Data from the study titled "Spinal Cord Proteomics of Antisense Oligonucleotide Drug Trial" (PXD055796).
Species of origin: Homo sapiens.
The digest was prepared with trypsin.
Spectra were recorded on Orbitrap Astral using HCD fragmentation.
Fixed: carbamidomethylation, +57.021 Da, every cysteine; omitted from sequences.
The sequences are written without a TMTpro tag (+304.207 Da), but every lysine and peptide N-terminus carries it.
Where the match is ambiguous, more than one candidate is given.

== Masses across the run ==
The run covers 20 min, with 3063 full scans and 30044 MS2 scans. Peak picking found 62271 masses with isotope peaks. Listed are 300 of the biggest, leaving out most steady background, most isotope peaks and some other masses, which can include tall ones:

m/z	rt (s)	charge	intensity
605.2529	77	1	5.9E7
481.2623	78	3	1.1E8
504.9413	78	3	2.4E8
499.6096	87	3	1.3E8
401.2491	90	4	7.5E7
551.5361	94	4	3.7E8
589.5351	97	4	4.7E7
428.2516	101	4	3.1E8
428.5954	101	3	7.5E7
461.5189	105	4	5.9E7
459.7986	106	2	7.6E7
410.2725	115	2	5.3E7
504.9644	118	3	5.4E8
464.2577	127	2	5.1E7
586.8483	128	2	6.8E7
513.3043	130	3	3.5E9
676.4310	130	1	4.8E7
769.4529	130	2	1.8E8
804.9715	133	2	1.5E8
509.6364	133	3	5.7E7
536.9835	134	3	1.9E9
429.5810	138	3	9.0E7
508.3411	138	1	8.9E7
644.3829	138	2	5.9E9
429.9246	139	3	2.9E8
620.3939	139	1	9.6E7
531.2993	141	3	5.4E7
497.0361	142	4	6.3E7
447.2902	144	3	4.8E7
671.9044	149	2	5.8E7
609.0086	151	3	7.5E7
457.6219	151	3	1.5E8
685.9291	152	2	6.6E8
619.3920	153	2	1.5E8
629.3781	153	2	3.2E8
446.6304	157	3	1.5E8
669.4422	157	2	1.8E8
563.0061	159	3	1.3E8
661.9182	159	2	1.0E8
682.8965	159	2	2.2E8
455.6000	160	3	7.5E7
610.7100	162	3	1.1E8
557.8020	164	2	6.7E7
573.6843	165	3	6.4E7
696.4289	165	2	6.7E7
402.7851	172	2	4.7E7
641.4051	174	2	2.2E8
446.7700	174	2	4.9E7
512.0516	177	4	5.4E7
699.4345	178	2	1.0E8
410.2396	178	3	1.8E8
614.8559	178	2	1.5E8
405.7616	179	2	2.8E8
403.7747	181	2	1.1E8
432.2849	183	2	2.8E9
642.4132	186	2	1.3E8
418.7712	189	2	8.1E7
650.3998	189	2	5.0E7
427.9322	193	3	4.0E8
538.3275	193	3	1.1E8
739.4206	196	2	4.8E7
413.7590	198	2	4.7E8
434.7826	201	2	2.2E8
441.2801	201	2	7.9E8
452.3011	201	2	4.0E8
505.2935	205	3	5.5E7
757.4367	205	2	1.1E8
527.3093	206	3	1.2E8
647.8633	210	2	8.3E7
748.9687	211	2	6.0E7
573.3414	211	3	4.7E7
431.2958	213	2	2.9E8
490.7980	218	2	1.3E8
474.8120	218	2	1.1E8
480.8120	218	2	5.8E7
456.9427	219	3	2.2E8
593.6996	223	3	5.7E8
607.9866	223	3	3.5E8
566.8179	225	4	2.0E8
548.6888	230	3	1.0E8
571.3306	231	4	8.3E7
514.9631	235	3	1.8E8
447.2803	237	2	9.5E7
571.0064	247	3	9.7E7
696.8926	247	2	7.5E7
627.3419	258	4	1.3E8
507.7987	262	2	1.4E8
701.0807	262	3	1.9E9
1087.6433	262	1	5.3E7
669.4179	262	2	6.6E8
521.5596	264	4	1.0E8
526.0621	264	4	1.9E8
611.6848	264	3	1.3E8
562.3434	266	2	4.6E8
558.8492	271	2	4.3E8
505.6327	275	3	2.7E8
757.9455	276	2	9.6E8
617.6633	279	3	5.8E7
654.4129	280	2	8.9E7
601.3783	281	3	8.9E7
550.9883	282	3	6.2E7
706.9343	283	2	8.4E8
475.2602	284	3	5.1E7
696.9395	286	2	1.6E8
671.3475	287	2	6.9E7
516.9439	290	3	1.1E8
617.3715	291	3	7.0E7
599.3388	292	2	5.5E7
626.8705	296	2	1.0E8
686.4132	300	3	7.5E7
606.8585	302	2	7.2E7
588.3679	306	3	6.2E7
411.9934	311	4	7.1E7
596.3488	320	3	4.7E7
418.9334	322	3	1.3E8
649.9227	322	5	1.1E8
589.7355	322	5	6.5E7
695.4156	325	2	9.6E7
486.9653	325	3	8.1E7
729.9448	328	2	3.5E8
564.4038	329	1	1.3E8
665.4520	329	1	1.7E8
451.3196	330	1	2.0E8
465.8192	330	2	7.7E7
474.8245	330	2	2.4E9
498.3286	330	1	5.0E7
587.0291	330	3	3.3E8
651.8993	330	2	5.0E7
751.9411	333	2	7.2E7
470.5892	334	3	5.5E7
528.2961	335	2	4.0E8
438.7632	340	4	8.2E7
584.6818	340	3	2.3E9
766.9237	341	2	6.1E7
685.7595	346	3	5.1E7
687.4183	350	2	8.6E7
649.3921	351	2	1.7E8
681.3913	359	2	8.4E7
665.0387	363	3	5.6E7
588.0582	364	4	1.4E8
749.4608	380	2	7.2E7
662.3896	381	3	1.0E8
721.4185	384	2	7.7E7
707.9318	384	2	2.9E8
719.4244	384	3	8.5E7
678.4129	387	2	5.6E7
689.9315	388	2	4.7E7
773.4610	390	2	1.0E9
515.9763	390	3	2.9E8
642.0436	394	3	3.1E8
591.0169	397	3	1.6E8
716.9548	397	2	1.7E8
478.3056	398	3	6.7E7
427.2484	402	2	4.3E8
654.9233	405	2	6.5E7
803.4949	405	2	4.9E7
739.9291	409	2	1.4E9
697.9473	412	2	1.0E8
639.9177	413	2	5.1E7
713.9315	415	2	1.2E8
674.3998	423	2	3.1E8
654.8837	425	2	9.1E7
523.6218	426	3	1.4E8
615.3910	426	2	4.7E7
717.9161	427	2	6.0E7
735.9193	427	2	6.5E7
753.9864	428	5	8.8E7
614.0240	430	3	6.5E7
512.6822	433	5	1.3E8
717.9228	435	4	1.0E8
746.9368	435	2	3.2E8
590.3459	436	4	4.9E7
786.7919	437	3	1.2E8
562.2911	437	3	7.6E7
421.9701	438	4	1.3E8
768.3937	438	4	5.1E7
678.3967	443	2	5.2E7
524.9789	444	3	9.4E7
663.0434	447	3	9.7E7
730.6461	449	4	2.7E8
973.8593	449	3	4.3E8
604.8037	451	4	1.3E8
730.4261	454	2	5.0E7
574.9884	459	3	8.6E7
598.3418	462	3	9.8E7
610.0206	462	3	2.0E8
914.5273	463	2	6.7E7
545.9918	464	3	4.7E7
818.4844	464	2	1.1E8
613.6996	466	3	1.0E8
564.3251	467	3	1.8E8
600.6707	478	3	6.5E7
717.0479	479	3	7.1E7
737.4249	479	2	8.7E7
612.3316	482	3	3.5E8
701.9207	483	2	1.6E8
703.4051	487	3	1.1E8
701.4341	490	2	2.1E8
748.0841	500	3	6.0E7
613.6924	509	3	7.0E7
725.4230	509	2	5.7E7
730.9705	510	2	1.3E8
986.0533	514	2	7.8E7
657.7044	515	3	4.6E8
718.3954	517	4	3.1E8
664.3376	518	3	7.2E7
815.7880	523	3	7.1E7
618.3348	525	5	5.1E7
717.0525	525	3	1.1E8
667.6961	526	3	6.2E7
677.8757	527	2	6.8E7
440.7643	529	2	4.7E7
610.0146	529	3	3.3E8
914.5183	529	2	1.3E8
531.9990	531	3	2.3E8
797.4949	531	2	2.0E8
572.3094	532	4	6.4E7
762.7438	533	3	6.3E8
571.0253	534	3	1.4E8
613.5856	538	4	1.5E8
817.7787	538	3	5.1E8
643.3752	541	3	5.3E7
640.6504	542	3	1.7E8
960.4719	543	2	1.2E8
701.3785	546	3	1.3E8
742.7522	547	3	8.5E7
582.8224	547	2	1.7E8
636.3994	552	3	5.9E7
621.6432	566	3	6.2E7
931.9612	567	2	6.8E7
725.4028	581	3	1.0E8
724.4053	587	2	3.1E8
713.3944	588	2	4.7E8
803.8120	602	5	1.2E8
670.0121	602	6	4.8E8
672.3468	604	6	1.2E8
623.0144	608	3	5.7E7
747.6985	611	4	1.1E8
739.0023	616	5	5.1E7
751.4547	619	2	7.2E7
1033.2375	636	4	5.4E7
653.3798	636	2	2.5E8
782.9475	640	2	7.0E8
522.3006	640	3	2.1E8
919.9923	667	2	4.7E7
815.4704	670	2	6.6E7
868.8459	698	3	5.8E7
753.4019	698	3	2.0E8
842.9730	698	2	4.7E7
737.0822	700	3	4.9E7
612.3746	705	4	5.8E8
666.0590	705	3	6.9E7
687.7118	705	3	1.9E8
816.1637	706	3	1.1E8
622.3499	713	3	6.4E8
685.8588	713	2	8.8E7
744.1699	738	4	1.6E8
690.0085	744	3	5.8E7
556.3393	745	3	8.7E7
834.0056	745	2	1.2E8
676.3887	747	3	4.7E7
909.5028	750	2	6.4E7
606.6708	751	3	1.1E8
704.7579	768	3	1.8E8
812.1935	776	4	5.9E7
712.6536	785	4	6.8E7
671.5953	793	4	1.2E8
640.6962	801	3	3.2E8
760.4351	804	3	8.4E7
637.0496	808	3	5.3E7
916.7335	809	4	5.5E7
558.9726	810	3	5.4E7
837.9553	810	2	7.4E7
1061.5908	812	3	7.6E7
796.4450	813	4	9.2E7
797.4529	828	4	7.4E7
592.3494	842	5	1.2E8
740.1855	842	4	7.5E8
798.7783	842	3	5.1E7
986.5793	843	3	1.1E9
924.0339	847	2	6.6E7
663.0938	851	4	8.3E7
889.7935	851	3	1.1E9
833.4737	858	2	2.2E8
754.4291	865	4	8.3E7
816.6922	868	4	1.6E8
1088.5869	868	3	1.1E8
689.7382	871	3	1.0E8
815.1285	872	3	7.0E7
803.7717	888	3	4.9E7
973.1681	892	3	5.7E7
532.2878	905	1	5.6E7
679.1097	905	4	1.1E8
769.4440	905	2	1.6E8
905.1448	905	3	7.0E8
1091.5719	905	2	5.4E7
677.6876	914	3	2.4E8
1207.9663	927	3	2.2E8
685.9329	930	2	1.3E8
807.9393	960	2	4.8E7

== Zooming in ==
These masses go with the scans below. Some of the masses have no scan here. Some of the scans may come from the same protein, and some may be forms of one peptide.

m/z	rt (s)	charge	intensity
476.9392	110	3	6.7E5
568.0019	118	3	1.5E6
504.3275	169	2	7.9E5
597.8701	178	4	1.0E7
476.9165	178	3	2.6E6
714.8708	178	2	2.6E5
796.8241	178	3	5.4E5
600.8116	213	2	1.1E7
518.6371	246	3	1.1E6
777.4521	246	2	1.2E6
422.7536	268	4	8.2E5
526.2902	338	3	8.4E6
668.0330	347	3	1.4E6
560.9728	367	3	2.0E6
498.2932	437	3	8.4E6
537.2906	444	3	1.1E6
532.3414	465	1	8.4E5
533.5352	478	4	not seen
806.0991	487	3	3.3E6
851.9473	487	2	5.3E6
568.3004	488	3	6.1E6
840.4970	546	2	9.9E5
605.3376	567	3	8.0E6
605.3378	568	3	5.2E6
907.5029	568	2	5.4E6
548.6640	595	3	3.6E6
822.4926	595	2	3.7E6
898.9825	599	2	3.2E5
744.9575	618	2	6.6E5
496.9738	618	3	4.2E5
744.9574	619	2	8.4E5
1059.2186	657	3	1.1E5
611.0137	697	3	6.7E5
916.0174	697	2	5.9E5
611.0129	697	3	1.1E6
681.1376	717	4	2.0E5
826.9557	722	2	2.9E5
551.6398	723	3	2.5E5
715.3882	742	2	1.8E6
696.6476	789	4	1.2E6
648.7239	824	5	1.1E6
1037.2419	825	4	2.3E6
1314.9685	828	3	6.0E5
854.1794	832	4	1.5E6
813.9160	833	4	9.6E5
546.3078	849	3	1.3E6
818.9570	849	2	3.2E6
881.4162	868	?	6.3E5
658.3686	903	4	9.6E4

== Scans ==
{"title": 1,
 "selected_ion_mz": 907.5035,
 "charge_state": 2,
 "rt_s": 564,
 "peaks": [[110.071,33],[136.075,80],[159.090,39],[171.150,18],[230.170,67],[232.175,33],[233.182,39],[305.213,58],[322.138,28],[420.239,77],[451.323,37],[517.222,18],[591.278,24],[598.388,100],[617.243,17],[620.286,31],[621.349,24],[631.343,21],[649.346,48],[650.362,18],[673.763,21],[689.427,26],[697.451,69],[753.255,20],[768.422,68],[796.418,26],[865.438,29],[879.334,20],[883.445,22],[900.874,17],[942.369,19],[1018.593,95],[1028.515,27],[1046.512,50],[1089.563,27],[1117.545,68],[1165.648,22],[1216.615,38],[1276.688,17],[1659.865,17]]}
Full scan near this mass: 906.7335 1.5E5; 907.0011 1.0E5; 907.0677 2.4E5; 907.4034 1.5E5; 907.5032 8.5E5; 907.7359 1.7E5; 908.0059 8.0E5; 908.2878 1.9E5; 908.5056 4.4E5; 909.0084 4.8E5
Proposed sequence: DTQFSYAVFK
Probability: 99%
Interpreted peaks: 136.08 immonium Y | 305.21 tag ion | 322.14 internal-SYA | 420.24 b1 | 451.32 y1 | 598.39 y2 | 621.35 a3 | 631.34 b3-18 | 649.35 b3 | 697.45 y3 | 768.42 a4 | 796.42 b4 | 865.44 b5-18 | 883.45 b5 | 1018.59 y6 | 1028.52 b6-18 | 1046.51 b6 | 1117.55 b7 | 1165.65 y7 | 1216.62 b8 | 1276.69 y8-17

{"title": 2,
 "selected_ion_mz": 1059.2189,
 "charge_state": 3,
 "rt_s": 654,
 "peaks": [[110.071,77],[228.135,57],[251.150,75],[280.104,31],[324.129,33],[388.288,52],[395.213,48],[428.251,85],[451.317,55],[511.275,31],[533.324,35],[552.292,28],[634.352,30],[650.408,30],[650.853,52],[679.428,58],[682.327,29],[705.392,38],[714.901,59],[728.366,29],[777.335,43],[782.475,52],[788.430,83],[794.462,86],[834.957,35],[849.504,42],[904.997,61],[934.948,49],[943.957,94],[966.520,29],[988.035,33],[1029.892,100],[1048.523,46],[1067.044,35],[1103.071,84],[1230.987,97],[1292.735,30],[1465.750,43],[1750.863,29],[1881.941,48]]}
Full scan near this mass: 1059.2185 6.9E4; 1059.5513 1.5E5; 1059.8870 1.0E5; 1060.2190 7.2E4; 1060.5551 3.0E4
Proposed sequence: SANGPGLYLIHGPNLYCYSDVEK
Probability: 65%
Alternative assignments: another sequence or form (prob. 35%)
Interpreted peaks: 110.07 immonium H | 451.32 y1 | 634.35 b4 | 679.43 y3 | 705.39 b11-18^2 | 788.43 b6 | 794.46 y4 | 905.00 b15^2 | 934.95 y13-17^2

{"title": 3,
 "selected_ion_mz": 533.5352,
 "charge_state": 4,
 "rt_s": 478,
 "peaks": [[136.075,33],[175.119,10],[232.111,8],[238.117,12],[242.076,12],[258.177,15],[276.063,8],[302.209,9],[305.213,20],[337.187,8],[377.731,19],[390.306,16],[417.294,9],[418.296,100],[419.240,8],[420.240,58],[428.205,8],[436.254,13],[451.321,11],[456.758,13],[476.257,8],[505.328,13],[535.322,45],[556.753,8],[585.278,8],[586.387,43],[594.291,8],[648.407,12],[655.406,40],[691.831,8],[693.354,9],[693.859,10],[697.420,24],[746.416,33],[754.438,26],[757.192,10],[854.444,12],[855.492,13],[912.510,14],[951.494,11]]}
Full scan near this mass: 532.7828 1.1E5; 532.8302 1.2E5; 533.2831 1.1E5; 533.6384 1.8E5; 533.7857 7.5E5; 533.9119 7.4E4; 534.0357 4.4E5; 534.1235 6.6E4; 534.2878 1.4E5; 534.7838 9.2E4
Proposed sequence: LPACVVDCGTGYT[-18.0106]K
Probability: 85%
Alternative assignments: another sequence or form (prob. 15%)
Interpreted peaks: 136.08 immonium Y | 276.06 internal-DC | 305.21 tag ion | 390.31 a1 | 418.30 b1 | 419.24 y5-18^2 | 451.32 y1 | 456.76 y6^2 | 585.28 y8-18^2 | 586.39 b3 | 594.29 y8^2 | 693.35 y10^2 | 693.86 y10^2 M+1 | 697.42 y3 | 746.42 b4 | 754.44 y4 | 855.49 y5 | 912.51 y6

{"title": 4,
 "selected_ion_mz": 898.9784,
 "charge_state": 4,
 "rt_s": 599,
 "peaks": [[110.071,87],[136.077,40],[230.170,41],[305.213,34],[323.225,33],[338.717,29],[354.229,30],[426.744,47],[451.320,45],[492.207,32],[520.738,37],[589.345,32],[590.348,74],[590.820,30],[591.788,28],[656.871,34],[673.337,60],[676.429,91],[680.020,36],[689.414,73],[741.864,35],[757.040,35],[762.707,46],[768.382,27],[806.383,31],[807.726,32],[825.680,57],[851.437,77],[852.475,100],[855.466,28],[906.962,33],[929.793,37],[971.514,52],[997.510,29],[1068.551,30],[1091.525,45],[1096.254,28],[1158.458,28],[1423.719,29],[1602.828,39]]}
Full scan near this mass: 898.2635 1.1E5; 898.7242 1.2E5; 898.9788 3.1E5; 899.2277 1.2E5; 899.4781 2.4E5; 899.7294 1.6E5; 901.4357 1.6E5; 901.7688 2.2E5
Proposed sequence: LGDVYVNDAFGTAHRAHSSMVGVNLPQK picked at isotope +1
Probability: 30%
Alternative assignments: LGDVYVNDAFGTAHRAHSSMVGVN[+0.9840]LPQK (prob. 15%); LGDVYVN[+0.9840]DAFGTAHRAHSSMVGVNLPQK (prob. 10%); another sequence or form (prob. 45%)
The extra dalton could be deamidation or an isotope peak.
Interpreted peaks (best match): 110.07 immonium H | 136.08 immonium Y | 305.21 tag ion | 338.72 y3^2 | 451.32 y1 | 492.21 internal-YVND | 590.35 b3 | 676.43 y3 | 689.41 b4 | 768.38 b19^3 | 852.48 b5

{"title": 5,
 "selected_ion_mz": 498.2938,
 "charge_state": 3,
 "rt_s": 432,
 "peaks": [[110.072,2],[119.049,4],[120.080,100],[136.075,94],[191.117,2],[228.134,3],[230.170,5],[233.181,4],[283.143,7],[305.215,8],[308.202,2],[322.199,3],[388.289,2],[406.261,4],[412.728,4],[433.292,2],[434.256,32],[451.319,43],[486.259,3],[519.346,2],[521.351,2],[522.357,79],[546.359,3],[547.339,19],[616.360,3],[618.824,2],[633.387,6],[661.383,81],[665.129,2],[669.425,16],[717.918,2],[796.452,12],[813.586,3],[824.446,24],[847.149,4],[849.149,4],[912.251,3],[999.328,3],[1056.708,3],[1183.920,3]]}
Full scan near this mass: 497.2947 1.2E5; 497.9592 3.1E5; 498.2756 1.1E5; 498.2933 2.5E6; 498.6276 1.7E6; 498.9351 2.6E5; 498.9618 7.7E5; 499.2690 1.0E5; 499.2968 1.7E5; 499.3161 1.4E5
Proposed sequence: ELNYFAK
Probability: 99%
Interpreted peaks: 120.08 immonium F | 136.08 immonium Y | 228.13 internal-LN | 305.22 tag ion | 406.26 a1 | 434.26 b1 | 451.32 y1 | 519.35 a2 | 522.36 y2 | 547.34 b2 | 633.39 a3 | 661.38 b3 | 669.43 y3 | 796.45 a4 | 824.45 b4

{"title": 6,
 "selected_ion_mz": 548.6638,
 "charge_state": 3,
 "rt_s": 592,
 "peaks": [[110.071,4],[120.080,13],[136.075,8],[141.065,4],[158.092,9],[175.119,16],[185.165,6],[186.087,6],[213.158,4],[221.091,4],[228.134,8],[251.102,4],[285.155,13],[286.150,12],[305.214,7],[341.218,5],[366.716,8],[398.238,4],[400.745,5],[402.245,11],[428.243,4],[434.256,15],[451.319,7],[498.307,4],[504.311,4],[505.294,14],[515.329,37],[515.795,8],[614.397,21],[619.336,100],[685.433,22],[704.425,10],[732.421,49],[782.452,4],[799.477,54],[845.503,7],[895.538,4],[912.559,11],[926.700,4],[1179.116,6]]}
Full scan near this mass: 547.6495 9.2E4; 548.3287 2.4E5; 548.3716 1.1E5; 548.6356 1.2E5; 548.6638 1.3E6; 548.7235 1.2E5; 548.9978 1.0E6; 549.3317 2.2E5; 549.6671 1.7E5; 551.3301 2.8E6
Proposed sequence: EANLLNAVIVQR
Probability: 99%
Interpreted peaks: 158.09 y1-17 | 175.12 y1 | 185.17 internal-VI-28 | 186.09 internal-AN | 213.16 internal-VI | 228.13 internal-NL | 285.16 internal-NAV | 286.15 y2-17 | 305.21 tag ion | 341.22 internal-NLL | 398.24 internal-LNAV | 402.25 y3 | 434.26 b1 | 498.31 y4-17 | 505.29 b2 | 515.33 y4 | 614.40 y5 | 619.34 b3 | 685.43 y6 | 704.43 a4 | 732.42 b4 | 782.45 y7-17 | 799.48 y7 | 845.50 b5 | 895.54 y8-17 | 912.56 y8

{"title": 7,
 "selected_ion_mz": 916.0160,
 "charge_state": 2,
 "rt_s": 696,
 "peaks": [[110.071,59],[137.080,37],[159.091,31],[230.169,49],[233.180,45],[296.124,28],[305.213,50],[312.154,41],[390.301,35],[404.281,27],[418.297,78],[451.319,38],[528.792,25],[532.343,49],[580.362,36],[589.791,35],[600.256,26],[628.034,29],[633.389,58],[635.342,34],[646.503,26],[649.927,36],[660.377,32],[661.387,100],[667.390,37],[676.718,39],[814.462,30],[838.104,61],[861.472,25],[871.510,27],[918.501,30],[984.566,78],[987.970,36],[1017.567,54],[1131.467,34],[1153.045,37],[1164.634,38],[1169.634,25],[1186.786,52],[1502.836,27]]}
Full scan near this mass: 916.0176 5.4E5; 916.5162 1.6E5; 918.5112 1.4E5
Proposed sequence: LNEWAVFSEK
Probability: 99%
Interpreted peaks: 159.09 immonium W | 305.21 tag ion | 390.30 a1 | 418.30 b1 | 451.32 y1 | 532.34 b2 | 580.36 y2 | 633.39 a3 | 661.39 b3 | 667.39 y3 | 814.46 y4 | 918.50 b5 | 984.57 y6 | 1017.57 b6 | 1164.63 b7

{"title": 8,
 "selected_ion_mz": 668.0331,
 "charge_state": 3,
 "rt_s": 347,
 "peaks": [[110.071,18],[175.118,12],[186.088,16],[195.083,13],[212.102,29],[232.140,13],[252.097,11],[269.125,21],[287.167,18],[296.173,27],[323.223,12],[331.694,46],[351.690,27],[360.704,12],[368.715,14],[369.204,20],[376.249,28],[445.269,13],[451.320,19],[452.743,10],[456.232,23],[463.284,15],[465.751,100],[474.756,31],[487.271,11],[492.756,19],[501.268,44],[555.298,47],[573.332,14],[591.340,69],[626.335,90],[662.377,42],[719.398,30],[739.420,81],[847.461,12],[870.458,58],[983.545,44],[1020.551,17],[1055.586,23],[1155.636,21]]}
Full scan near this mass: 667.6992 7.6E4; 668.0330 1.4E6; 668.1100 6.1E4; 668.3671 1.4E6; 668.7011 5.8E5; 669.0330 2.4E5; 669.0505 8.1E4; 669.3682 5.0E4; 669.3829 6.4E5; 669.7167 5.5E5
Proposed sequence: ASQAGQTALMLAVSHGR
Probability: 99%
Interpreted peaks: 110.07 immonium H | 175.12 y1 | 186.09 internal-GQ | 232.14 y2 | 369.20 y3 | 376.25 b1 | 445.27 b2-18 | 456.23 y4 | 463.28 b2 | 555.30 y5 | 573.33 b3-18 | 591.34 b3 | 626.34 y6 | 662.38 b4 | 719.40 b5 | 739.42 y7 | 847.46 b6 | 870.46 y8 | 983.55 y9 | 1155.64 y11

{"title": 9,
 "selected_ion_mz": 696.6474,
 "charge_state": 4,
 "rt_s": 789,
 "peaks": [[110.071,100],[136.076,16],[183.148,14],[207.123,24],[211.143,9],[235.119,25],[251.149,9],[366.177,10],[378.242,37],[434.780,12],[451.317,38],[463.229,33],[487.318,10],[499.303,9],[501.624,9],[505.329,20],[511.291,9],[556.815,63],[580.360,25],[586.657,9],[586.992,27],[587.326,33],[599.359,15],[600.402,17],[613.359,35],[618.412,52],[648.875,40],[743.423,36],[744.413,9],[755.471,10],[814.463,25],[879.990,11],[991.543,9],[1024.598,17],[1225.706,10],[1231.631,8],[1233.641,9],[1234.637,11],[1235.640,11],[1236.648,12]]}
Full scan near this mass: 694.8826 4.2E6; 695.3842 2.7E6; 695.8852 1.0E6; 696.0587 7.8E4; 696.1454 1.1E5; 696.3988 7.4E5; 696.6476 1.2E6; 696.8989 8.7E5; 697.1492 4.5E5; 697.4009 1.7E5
Proposed sequence: VTIHLEDLAPHLDPLAYEK picked at isotope +1
Probability: 99%
Interpreted peaks: 110.07 immonium H | 136.08 immonium Y | 183.15 internal-PL-28 | 207.12 internal-PH-28 | 211.14 internal-PL | 235.12 internal-PH | 251.15 internal-IH | 366.18 internal-HLD | 378.24 b4^2 | 434.78 b5^2 | 451.32 y1 | 463.23 internal-PHLD | 487.32 b2-18 | 499.30 b6^2 | 505.33 b2 | 556.82 b7^2 | 580.36 y2 | 586.99 b13^3 | 587.33 b13^3 M+1 | 600.40 b3-18 | 613.36 b8^2 | 618.41 b3 | 648.88 b9^2 | 743.42 y3 | 755.47 b4 | 814.46 y4 | 879.99 b13^2 | 1024.60 y6 | 1225.71 b8

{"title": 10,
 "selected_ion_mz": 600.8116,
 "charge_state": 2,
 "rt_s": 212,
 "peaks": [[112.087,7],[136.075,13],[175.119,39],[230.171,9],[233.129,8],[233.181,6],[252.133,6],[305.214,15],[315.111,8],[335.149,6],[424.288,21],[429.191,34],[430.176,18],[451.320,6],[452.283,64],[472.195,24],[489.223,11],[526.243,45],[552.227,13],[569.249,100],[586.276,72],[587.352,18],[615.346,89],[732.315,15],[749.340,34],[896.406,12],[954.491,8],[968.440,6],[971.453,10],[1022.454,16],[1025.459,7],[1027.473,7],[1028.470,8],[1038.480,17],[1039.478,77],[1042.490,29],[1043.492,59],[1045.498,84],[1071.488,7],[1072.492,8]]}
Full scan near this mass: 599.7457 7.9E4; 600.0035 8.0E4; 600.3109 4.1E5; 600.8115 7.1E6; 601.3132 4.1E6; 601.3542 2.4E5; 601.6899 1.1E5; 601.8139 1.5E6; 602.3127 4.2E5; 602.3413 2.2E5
Proposed sequence: FYPPGCR
Probability: 99%
Interpreted peaks: 112.09 immonium R-17 | 136.08 immonium Y | 175.12 y1 | 252.13 internal-PPG | 305.21 tag ion | 315.11 internal-PGC | 335.15 y2 | 424.29 a1 | 452.28 b1 | 472.20 y4-17 | 489.22 y4 | 569.25 y5-17 | 586.28 y5 | 587.35 a2 | 615.35 b2 | 732.32 y6-17 | 749.34 y6

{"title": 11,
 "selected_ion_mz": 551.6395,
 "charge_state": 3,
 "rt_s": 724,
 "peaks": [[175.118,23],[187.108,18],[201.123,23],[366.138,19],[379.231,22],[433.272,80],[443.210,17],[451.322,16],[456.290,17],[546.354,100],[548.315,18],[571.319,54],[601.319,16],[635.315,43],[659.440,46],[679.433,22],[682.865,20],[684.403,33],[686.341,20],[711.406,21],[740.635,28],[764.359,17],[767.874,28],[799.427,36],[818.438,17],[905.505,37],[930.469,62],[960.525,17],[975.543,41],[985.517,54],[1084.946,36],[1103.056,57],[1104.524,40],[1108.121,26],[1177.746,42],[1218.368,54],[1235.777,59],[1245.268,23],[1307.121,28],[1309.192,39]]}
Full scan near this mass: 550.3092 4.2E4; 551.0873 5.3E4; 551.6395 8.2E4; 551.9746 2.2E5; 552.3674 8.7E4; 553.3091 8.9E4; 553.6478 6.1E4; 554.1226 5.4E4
Proposed sequence: QLLMDLDVVM[+15.9949]R
Probability: 99%
Interpreted peaks: 175.12 y1 | 433.27 b1 | 443.21 internal-DLDV | 456.29 y4-64 | 546.35 b2 | 571.32 y5-64 | 635.32 y5 | 659.44 b3 | 684.40 y6-64 | 799.43 y7-64 | 905.51 b5 | 930.47 y8-64

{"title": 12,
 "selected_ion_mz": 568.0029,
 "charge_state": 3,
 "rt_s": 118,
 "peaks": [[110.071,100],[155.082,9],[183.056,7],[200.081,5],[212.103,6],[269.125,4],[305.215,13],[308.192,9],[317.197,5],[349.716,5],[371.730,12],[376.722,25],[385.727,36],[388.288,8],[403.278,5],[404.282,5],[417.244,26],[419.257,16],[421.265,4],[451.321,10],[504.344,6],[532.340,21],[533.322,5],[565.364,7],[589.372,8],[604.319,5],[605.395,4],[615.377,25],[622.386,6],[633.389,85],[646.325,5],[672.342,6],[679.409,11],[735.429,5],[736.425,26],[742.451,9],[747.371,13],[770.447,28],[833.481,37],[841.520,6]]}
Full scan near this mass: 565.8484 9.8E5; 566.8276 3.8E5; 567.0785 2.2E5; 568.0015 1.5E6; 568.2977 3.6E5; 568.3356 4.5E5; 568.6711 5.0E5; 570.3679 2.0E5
Proposed sequence: no confident match

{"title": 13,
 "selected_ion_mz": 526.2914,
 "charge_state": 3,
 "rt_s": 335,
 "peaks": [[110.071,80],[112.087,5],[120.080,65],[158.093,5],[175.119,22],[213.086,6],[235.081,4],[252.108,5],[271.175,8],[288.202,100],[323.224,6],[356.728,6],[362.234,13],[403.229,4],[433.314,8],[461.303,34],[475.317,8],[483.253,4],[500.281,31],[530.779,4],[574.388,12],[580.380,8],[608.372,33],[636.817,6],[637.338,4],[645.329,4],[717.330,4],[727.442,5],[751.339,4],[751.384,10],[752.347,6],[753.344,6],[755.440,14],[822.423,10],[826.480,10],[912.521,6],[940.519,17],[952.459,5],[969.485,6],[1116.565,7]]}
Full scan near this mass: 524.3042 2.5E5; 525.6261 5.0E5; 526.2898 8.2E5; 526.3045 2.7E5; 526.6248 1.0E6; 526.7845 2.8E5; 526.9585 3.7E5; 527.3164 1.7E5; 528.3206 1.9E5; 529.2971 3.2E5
Proposed sequence: GVFFANHPDLR
Probability: 99%
Interpreted peaks: 110.07 immonium H | 112.09 immonium R-17 | 120.08 immonium F | 158.09 y1-17 | 175.12 y1 | 213.09 internal-PD | 252.11 internal-NH | 271.18 y2-17 | 288.20 y2 | 362.23 b1 | 403.23 y3 | 461.30 b2 | 483.25 y4-17 | 500.28 y4 | 530.78 b7-17^2 | 580.38 a3 | 608.37 b3 | 636.82 b9-17^2 | 637.34 y5 | 645.33 b9^2 | 727.44 a4 | 751.38 y6 | 755.44 b4 | 822.42 y7 | 826.48 b5 | 912.52 a6 | 940.52 b6 | 952.46 y8-17 | 969.49 y8 | 1116.57 y9

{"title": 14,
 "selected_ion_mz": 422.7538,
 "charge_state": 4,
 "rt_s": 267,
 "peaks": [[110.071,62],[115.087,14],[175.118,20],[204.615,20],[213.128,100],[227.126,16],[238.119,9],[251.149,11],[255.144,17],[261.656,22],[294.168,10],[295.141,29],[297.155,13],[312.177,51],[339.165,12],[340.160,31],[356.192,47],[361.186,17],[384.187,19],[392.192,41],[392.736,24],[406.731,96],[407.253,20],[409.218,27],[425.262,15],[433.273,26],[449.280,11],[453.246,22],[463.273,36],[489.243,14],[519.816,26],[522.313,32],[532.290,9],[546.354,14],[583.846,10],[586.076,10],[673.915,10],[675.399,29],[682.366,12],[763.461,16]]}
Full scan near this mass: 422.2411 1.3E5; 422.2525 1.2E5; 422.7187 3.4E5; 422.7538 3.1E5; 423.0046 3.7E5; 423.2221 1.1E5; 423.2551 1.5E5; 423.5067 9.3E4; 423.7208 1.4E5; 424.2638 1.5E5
Proposed sequence: QIEHLIQPLHR
Probability: 99%
Interpreted peaks: 110.07 immonium H | 175.12 y1 | 251.15 internal-HL | 261.66 y4^2 | 294.17 y2-18 | 312.18 y2 | 406.73 b4^2 | 407.25 y3-18 | 425.26 y3 | 433.27 b1 | 463.27 b5^2 | 519.82 b6^2 | 522.31 y4 | 546.35 b2 | 583.85 b7^2 | 675.40 b3 | 763.46 y6

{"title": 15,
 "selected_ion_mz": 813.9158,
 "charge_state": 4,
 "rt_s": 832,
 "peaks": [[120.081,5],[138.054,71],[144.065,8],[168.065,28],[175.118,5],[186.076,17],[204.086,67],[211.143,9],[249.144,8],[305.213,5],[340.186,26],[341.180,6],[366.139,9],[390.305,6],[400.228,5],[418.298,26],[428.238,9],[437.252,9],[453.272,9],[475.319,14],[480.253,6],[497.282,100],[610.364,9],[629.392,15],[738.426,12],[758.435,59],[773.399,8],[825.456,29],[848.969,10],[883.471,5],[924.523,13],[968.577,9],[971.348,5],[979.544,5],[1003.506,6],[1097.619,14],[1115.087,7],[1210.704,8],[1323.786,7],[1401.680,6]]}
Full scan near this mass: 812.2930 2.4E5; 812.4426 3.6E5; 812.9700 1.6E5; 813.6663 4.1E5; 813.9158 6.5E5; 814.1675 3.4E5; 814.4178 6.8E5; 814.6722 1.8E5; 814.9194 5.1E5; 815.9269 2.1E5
Proposed sequence: no reliable match

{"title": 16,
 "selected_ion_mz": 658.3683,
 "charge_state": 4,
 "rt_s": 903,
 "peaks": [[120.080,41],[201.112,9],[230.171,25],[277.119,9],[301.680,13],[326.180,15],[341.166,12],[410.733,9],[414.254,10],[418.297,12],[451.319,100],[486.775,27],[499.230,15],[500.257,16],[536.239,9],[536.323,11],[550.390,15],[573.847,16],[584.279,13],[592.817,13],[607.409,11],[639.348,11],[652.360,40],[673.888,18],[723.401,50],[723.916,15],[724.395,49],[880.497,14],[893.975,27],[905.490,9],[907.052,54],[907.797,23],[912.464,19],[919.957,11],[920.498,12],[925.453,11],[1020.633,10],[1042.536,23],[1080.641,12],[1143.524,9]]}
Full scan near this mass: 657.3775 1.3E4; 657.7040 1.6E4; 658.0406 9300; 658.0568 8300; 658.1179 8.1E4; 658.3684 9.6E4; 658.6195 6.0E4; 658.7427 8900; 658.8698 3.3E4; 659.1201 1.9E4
Proposed sequence: FAEAFEAIPRALAEN[+0.9840]SGVK picked at isotope +1
Probability: 70%
Alternative assignments: another sequence or form (prob. 30%)
Interpreted peaks: 120.08 immonium F | 451.32 y1 | 550.39 y2 | 607.41 y3 | 652.36 b3 | 723.40 b4 | 723.92 y11^2 | 880.50 y14^2 | 920.50 y6-18

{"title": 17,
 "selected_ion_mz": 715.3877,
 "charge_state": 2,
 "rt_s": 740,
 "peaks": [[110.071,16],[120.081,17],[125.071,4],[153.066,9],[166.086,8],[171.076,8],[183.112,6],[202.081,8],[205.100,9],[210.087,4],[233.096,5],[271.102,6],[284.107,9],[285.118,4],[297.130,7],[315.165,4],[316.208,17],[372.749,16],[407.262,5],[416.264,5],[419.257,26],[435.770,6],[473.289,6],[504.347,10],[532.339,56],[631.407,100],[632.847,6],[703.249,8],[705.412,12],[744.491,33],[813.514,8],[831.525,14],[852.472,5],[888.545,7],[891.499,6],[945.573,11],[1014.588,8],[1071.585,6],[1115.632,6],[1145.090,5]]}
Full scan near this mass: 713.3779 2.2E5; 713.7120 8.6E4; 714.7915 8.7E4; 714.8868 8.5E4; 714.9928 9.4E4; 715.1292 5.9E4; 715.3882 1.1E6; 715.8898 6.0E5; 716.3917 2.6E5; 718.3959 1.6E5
Proposed sequence: NIVLSGGSTMF
Probability: 99%
Interpreted peaks: 120.08 immonium F | 166.09 y1 | 202.08 internal-SGG | 205.10 internal-TM-28 | 233.10 internal-TM | 297.13 y2 | 315.17 internal-LSGG | 419.26 b1 | 504.35 a2 | 532.34 b2 | 631.41 b3 | 744.49 b4 | 813.51 b5-18 | 831.53 b5 | 888.55 b6 | 945.57 b7 | 1014.59 b8-18 | 1115.63 b9-18

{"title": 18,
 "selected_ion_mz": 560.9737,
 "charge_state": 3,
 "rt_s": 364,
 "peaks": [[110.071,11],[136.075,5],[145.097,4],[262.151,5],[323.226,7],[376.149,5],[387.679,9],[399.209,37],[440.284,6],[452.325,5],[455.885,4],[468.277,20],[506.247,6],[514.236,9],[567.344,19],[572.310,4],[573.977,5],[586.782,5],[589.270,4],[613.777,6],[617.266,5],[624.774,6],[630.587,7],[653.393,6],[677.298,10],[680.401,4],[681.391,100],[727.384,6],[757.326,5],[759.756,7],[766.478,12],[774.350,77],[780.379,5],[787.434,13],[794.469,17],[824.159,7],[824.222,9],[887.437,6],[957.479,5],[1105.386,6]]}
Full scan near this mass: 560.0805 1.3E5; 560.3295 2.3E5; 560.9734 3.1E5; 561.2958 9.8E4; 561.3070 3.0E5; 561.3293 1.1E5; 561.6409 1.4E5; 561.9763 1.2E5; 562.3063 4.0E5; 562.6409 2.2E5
Proposed sequence: YVNILPYDHSR
Probability: 99%
Interpreted peaks: 110.07 immonium H | 136.08 immonium Y | 262.15 y2 | 376.15 internal-PYD | 387.68 y6^2 | 399.21 y3 | 440.28 a1 | 468.28 b1 | 514.24 y4 | 567.34 b2 | 653.39 a3 | 677.30 y5 | 681.39 b3 | 757.33 y6-17 | 766.48 a4 | 774.35 y6 | 794.47 b4 | 887.44 y7

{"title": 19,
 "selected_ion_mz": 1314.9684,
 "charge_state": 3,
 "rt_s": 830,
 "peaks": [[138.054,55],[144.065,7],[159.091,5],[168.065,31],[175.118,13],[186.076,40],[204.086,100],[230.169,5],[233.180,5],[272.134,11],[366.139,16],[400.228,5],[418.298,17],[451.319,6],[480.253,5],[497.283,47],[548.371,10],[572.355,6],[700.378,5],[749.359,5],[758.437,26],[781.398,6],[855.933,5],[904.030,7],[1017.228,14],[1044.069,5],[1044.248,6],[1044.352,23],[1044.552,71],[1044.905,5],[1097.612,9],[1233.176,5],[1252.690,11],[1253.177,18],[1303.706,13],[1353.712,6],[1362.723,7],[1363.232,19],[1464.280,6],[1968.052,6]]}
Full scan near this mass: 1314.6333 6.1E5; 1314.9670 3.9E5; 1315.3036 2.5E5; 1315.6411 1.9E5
Proposed sequence: IGPGEPLELLCN[+1419.5022]VSGALPPAGR picked at isotope +2
Probability: 90%
Interpreted peaks: 138.05 oxonium HexNAc fragment | 144.07 oxonium HexNAc fragment | 168.07 oxonium HexNAc-2H2O | 175.12 y1 | 186.08 oxonium HexNAc-H2O | 204.09 oxonium HexNAc | 366.14 oxonium HexHexNAc | 400.23 y4 | 418.30 b1 | 480.25 y5-17 | 497.28 y5 | 758.44 b5 | 1097.61 b8 | 1362.72 Y1^2 | 1363.23 Y1^2 M+1 | 1464.28 Y2^2

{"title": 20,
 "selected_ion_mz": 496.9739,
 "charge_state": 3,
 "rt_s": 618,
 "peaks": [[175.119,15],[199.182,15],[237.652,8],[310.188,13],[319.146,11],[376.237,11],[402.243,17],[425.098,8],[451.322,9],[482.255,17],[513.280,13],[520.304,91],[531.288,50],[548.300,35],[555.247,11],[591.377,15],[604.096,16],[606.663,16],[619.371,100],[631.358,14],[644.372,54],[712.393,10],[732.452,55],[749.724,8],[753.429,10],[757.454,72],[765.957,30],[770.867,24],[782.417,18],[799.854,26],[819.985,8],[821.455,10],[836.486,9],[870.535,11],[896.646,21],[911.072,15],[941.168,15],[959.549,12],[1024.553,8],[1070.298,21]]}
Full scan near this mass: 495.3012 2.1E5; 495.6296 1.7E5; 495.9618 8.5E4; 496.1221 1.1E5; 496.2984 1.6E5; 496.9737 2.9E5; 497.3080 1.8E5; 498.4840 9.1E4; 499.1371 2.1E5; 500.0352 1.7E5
Proposed sequence: AGSVILLENLR
Probability: 99%
Interpreted peaks: 175.12 y1 | 402.24 y3 | 513.28 y4-18 | 520.30 b3 | 531.29 y4 | 591.38 a4 | 619.37 b4 | 644.37 y5 | 732.45 b5 | 757.45 y6 | 870.54 y7

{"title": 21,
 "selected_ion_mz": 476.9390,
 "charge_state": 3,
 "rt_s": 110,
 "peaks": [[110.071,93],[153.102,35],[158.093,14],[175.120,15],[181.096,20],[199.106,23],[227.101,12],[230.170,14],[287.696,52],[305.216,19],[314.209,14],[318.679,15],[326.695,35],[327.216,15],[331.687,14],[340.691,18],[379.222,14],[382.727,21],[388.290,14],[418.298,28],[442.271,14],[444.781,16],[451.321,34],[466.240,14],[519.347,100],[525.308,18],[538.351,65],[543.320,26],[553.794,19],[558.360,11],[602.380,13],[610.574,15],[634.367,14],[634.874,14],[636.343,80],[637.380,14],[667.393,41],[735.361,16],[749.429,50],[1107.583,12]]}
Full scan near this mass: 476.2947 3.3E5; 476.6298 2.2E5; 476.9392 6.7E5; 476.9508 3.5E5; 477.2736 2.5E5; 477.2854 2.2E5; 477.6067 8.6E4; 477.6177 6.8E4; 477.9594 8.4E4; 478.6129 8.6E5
Proposed sequence: HTHLAVSFGR
Probability: 99%
Interpreted peaks: 110.07 immonium H | 158.09 y1-17 | 175.12 y1 | 305.22 tag ion | 318.68 y6^2 | 331.69 b3-18^2 | 340.69 b3^2 | 442.27 b1 | 466.24 y4 | 525.31 b2-18 | 543.32 b2 | 636.34 y6 | 749.43 y7

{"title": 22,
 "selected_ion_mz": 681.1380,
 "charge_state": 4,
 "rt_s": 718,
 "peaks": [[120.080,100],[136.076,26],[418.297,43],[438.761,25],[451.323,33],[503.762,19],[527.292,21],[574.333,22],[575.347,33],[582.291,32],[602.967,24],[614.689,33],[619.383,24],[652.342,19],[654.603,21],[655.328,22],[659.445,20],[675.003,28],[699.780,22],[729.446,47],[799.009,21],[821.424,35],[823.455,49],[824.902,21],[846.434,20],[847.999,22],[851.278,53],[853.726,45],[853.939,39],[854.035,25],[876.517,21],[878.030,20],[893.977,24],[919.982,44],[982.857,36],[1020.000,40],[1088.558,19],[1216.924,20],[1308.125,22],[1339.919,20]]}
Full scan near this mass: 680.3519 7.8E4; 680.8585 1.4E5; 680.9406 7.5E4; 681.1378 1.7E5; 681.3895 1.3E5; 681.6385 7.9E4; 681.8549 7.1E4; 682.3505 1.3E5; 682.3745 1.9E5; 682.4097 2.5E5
Proposed sequence: LPVDFVTADKFDENAK
Probability: 90%
Interpreted peaks: 120.08 immonium F | 418.30 b1 | 451.32 y1 | 619.38 y3-17 | 729.45 b4 | 823.46 y9^2 | 848.00 b10^2 | 876.52 b5

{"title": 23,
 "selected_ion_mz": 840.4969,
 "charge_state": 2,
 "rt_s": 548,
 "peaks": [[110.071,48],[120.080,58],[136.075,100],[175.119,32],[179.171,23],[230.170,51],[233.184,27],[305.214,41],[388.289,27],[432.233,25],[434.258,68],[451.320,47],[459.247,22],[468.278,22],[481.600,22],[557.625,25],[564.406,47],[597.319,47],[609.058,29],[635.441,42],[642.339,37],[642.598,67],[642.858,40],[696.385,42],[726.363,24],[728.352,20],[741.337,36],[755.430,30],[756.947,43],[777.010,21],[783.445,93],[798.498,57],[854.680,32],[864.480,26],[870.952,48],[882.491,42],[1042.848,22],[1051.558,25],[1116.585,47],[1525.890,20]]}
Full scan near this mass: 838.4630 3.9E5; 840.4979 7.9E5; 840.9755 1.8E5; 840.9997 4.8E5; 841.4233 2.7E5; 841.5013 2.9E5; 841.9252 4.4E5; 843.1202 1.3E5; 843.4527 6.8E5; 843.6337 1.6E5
Proposed sequence: YEVSVYALK
Probability: 99%
Interpreted peaks: 136.08 immonium Y | 305.21 tag ion | 451.32 y1 | 468.28 b1 | 564.41 y2 | 597.32 b2 | 635.44 y3 | 696.39 b3 | 798.50 y4 | 864.48 b5-18 | 882.49 b5 | 1116.59 b7

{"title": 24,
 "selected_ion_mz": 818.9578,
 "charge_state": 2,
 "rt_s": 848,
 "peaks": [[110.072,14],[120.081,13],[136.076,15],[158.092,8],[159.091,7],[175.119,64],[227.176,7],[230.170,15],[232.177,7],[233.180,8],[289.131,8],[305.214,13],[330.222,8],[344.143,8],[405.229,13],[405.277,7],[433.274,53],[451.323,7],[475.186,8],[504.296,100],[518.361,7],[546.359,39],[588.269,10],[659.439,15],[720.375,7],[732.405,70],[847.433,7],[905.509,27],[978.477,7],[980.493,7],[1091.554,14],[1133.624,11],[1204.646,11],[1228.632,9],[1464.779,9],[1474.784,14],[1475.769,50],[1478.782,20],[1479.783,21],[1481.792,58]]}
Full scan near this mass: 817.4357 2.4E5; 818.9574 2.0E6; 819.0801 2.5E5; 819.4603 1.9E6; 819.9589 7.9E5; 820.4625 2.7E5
Compared with scan 11, this peptide measures about 16.00 Da lighter. Recurring here: scan 11's b1, b2, b3, b5 and y1.
Proposed sequence: QLLMDLDVVMR
Probability: 99%
Interpreted peaks: 158.09 y1-17 | 175.12 y1 | 227.18 internal-LL | 289.13 y2-17 | 305.21 tag ion | 344.14 internal-DLD | 405.23 y3 | 405.28 a1 | 433.27 b1 | 475.19 internal-MDLD | 504.30 y4 | 518.36 a2 | 546.36 b2 | 659.44 b3 | 732.41 y6 | 847.43 y7 | 905.51 b5 | 978.48 y8 | 1091.55 y9 | 1133.62 b7 | 1204.65 y10

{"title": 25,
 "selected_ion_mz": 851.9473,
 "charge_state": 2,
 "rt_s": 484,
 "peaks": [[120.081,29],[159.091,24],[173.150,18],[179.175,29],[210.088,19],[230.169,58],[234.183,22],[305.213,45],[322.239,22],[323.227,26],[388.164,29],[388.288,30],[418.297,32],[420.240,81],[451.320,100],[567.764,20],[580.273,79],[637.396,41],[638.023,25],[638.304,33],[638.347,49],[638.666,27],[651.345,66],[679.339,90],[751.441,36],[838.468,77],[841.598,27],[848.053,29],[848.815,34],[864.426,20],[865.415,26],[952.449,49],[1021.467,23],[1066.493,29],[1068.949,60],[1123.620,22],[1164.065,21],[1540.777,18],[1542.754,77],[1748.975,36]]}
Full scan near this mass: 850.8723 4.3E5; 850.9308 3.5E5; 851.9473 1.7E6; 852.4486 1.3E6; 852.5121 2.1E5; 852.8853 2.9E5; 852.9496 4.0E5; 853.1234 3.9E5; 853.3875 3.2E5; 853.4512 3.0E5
Proposed sequence: DCVWSNWK
Probability: 99%
Interpreted peaks: 159.09 immonium W | 305.21 tag ion | 388.16 internal-WSN | 420.24 b1 | 451.32 y1 | 580.27 b2 | 637.40 y2 | 651.35 a3 | 679.34 b3 | 751.44 y3 | 838.47 y4 | 865.42 b4 | 952.45 b5 | 1066.49 b6 | 1123.62 y6

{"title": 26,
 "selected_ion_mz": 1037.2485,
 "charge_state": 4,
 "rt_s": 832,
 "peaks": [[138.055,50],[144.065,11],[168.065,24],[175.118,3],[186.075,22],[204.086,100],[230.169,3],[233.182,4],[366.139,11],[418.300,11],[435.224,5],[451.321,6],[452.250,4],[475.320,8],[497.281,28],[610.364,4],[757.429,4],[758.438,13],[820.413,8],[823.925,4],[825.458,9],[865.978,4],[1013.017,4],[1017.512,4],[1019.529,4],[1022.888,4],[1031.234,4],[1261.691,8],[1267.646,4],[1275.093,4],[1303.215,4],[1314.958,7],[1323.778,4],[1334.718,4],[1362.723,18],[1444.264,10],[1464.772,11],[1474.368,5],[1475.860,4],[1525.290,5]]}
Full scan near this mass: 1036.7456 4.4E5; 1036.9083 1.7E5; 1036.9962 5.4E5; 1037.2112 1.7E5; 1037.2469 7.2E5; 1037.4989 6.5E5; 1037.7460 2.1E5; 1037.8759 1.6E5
Proposed sequence: unidentified

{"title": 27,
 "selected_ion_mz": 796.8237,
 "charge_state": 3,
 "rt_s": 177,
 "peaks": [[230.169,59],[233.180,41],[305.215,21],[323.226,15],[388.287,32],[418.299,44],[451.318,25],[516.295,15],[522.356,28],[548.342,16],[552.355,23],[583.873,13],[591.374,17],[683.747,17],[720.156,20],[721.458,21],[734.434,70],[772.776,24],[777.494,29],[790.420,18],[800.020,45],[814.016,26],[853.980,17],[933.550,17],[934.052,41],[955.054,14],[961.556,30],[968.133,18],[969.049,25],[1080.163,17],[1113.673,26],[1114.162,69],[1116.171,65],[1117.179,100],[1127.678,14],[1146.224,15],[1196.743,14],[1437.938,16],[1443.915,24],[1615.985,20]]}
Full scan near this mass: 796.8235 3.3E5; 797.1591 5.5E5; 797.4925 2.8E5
Proposed sequence: LEAGDKKPDAK
Probability: 99%
Interpreted peaks: 305.22 tag ion | 418.30 b1 | 451.32 y1 | 522.36 y2 | 583.87 y5^2 | 734.43 y4 | 790.42 b5 | 800.02 y6^2 | 934.05 b9^2

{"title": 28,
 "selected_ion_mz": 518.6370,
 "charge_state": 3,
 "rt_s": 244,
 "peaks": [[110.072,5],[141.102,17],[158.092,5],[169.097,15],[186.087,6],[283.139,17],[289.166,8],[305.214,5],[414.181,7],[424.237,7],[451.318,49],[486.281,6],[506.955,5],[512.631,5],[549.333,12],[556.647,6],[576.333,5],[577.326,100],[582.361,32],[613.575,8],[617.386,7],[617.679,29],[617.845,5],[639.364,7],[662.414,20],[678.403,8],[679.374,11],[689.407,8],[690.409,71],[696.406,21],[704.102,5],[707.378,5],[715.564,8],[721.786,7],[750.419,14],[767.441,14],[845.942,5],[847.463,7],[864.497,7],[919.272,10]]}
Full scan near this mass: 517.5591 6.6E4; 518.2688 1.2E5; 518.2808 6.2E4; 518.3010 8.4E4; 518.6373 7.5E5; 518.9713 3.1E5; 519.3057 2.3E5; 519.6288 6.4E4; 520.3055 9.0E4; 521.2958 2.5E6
Proposed sequence: TGNLPANMK
Probability: 99%
Interpreted peaks: 141.10 internal-PA-28 | 158.09 internal-AN-28 | 169.10 internal-PA | 186.09 internal-AN | 283.14 internal-PAN | 305.21 tag ion | 414.18 internal-PANM | 424.24 y5-17^2 | 451.32 y1 | 512.63 parent-18^3 | 549.33 a3 | 577.33 b3 | 582.36 y2 | 662.41 a4 | 679.37 y3-17 | 690.41 b4 | 696.41 y3 | 750.42 y4-17 | 767.44 y4 | 847.46 y5-17 | 864.50 y5

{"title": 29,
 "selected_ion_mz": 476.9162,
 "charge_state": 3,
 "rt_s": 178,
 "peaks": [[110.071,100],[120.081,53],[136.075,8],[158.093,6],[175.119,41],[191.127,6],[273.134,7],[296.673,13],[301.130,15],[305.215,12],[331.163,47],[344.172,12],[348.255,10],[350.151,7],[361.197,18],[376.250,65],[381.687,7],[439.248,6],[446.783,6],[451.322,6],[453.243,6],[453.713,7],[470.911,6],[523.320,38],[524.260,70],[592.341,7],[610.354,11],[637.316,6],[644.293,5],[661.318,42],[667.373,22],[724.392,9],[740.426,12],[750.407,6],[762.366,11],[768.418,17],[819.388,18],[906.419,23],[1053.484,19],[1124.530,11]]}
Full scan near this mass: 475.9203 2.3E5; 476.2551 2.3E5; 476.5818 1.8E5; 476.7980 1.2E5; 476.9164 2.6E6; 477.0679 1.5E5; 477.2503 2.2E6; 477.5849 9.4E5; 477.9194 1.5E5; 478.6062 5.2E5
Proposed sequence: AFSGTHYWR
Probability: 99%
Interpreted peaks: 110.07 immonium H | 120.08 immonium F | 136.08 immonium Y | 158.09 y1-17 | 175.12 y1 | 273.13 internal-HY-28 | 301.13 internal-HY | 305.22 tag ion | 331.16 y4^2 | 344.17 y2-17 | 348.26 a1 | 350.15 internal-YW | 361.20 y2 | 376.25 b1 | 381.69 y5^2 | 453.24 b6^2 | 453.71 y7^2 | 470.91 parent-18^3 | 523.32 b2 | 524.26 y3 | 592.34 b3-18 | 610.35 b3 | 644.29 y4-17 | 661.32 y4 | 667.37 b4 | 740.43 a5 | 750.41 b5-18 | 762.37 y5 | 768.42 b5 | 819.39 y6 | 906.42 y7 | 1053.48 y8

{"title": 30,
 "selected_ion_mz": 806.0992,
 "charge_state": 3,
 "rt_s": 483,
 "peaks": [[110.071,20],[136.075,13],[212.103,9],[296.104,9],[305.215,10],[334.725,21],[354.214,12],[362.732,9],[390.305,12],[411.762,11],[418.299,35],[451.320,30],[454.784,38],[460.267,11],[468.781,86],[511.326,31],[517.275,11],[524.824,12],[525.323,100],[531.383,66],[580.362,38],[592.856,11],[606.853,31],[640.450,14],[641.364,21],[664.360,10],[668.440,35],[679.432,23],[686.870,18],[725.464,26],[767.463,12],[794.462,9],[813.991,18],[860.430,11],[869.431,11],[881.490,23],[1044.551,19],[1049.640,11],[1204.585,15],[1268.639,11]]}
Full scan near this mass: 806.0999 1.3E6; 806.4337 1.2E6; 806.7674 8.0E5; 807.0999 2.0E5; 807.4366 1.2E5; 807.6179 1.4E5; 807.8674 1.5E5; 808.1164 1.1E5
Proposed sequence: LIHGPNLYCYSDVEK
Probability: 99%
Interpreted peaks: 110.07 immonium H | 136.08 immonium Y | 212.10 internal-PN | 305.22 tag ion | 334.73 b3^2 | 390.31 a1 | 411.76 b5^2 | 418.30 b1 | 451.32 y1 | 460.27 b6-17^2 | 468.78 b6^2 | 525.32 b7^2 | 531.38 b2 | 580.36 y2 | 606.85 b8^2 | 640.45 a3 | 668.44 b3 | 679.43 y3 | 686.87 b9^2 | 725.46 b4 | 794.46 y4 | 860.43 b12-18^2 | 869.43 b12^2 | 881.49 y5 | 1044.55 y6 | 1049.64 b7 | 1204.59 y7

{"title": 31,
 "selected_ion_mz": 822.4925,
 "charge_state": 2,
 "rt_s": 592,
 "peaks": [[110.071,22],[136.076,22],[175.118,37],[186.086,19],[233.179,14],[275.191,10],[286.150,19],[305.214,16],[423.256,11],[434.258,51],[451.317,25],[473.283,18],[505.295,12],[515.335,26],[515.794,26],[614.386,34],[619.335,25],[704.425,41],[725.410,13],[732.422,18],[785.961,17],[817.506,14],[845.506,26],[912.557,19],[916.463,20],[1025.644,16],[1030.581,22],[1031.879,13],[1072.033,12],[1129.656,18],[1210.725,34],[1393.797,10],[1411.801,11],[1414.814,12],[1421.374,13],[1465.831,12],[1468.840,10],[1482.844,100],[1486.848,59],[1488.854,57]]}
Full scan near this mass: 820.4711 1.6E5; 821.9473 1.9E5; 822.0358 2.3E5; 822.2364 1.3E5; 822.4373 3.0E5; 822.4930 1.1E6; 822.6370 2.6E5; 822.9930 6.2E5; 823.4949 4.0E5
The same neutral mass as scan 6, in a different charge state and at about the same time. Shared peaks include scan 6's b1, b2, b3, b4, b5, y1, y4 and y8.
Proposed sequence: EANLLNAVIVQR
Probability: 99%
Interpreted peaks: 175.12 y1 | 286.15 y2-17 | 305.21 tag ion | 434.26 b1 | 505.30 b2 | 515.34 y4 | 619.34 b3 | 704.43 a4 | 732.42 b4 | 817.51 a5 | 845.51 b5 | 912.56 y8 | 1025.64 y9 | 1030.58 b7 | 1129.66 b8 | 1210.73 y11

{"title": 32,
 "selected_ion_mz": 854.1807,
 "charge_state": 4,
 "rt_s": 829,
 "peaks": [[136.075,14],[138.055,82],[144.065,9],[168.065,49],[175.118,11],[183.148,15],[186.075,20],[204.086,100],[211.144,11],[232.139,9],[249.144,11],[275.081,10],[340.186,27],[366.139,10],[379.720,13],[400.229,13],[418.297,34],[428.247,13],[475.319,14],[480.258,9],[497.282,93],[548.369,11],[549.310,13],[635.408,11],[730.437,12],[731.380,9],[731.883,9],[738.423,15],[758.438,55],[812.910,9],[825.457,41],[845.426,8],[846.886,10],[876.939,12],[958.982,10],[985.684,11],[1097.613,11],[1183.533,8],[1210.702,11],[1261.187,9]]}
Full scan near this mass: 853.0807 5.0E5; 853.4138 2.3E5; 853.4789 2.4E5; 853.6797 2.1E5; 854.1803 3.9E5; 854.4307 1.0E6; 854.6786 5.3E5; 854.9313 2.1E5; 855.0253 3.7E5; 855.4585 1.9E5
Proposed sequence: no reliable match

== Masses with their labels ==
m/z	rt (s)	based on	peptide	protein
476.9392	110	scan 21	HTHLAVSFGR	IGSF8
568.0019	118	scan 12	no label	-
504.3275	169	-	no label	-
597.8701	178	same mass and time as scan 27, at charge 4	LEAGDKKPDAK	NDUFS3
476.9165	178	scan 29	AFSGTHYWR	HPX
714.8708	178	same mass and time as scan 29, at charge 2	AFSGTHYWR	HPX
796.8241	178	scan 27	LEAGDKKPDAK	NDUFS3
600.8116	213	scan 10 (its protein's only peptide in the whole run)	FYPPGCR	TMT1A (or a close relative) (rests on one peptide)
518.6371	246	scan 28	TGNLPANMK	PTPRA (or a close relative)
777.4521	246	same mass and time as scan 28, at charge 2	TGNLPANMK	PTPRA (or a close relative)
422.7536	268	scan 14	QIEHLIQPLHR	SYNE1
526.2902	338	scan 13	GVFFANHPDLR	NDUFS3
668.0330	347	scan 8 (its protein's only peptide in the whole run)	ASQAGQTALMLAVSHGR	KANK1 (or a close relative) (rests on one peptide)
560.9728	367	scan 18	YVNILPYDHSR	PTPRA
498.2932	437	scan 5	ELNYFAK	PGK1
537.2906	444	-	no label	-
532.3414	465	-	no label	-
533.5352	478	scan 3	LPACVVDCGTGYT[-18.0106]K	ACTR3
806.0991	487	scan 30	LIHGPNLYCYSDVEK	HPX
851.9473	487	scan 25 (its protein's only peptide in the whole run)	DCVWSNWK	RTN1 (rests on one peptide)
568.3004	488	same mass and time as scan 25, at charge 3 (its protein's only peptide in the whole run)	DCVWSNWK	RTN1 (rests on one peptide)
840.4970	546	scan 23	YEVSVYALK	FN1
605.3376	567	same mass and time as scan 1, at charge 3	DTQFSYAVFK	IGSF8
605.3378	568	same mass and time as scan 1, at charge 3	DTQFSYAVFK	IGSF8
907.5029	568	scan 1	DTQFSYAVFK	IGSF8
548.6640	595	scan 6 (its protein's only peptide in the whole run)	EANLLNAVIVQR	NSFL1C (rests on one peptide)
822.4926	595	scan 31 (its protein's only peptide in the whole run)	EANLLNAVIVQR	NSFL1C (rests on one peptide)
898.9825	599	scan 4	LGDVYVNDAFGTAHRAHSSMVGVNLPQK picked at isotope +1 (only a guess)	PGK1, if the peptide is right
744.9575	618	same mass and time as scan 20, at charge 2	AGSVILLENLR	PGK1
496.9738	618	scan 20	AGSVILLENLR	PGK1
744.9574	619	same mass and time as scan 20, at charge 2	AGSVILLENLR	PGK1
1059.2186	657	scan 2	SANGPGLYLIHGPNLYCYSDVEK (uncertain)	HPX, if the peptide is right
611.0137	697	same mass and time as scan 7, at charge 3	LNEWAVFSEK	SYNE1
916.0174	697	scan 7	LNEWAVFSEK	SYNE1
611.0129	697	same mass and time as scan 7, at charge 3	LNEWAVFSEK	SYNE1
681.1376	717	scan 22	LPVDFVTADKFDENAK	PGK1
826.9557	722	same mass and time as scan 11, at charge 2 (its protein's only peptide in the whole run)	QLLMDLDVVM[+15.9949]R	MAP2K4 (rests on one peptide)
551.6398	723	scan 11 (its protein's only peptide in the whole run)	QLLMDLDVVM[+15.9949]R	MAP2K4 (rests on one peptide)
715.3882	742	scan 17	NIVLSGGSTMF	ACTR3
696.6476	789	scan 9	VTIHLEDLAPHLDPLAYEK picked at isotope +1	SYNE1
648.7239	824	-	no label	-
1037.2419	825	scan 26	no label	-
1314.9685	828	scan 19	IGPGEPLELLCN[+1419.5022]VSGALPPAGR picked at isotope +2	IGSF8
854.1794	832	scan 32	no label	-
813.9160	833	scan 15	no label	-
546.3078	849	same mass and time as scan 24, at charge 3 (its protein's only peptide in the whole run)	QLLMDLDVVMR	MAP2K4 (rests on one peptide)
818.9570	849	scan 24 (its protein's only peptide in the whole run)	QLLMDLDVVMR	MAP2K4 (rests on one peptide)
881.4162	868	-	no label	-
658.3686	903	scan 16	FAEAFEAIPRALAEN[+0.9840]SGVK picked at isotope +1 (uncertain)	CCT8, if the peptide is right

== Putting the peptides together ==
- Scans 1, 19 and 21: 3 peptides of Immunoglobulin superfamily member 8 (IGSF8, Q969P0). These scans cover residues 83-92, 195-204 and 316-337 of its 613 residues.
- Scans 3 and 17: 2 peptides of Actin-related protein 3 (ACTR3, P61158). These scans cover residues 5-18 and 318-328 of its 418 residues.
- Scans 5, 20 and 22: 3 peptides of Phosphoglycerate kinase 1 (PGK1, P00558). These scans cover residues 113-123, 193-199 and 282-297 of its 417 residues. Scan 4 may belong here too.
- Scans 7, 9 and 14: 3 peptides of Nesprin-1 (SYNE1, Q8NF91). These scans cover residues 364-374, 4835-4853 and 7779-7788 of its 8797 residues.
- Scans 13 and 27: 2 peptides of NADH dehydrogenase [ubiquinone] iron-sulfur protein 3, mitochondrial (NDUFS3, O75489). These scans cover residues 175-185 and 254-264 of its 264 residues.
- Scans 18 and 28: 2 peptides of Receptor-type tyrosine-protein phosphatase alpha (PTPRA, P18433). These scans cover residues 271-281 and 552-560 of its 802 residues. 1 of the peptides could also come from a close relative.
- Scans 29 and 30: 2 peptides of Hemopexin (HPX, P02790). These scans cover residues 276-284 and 427-441 of its 462 residues. Scan 2 may belong here too.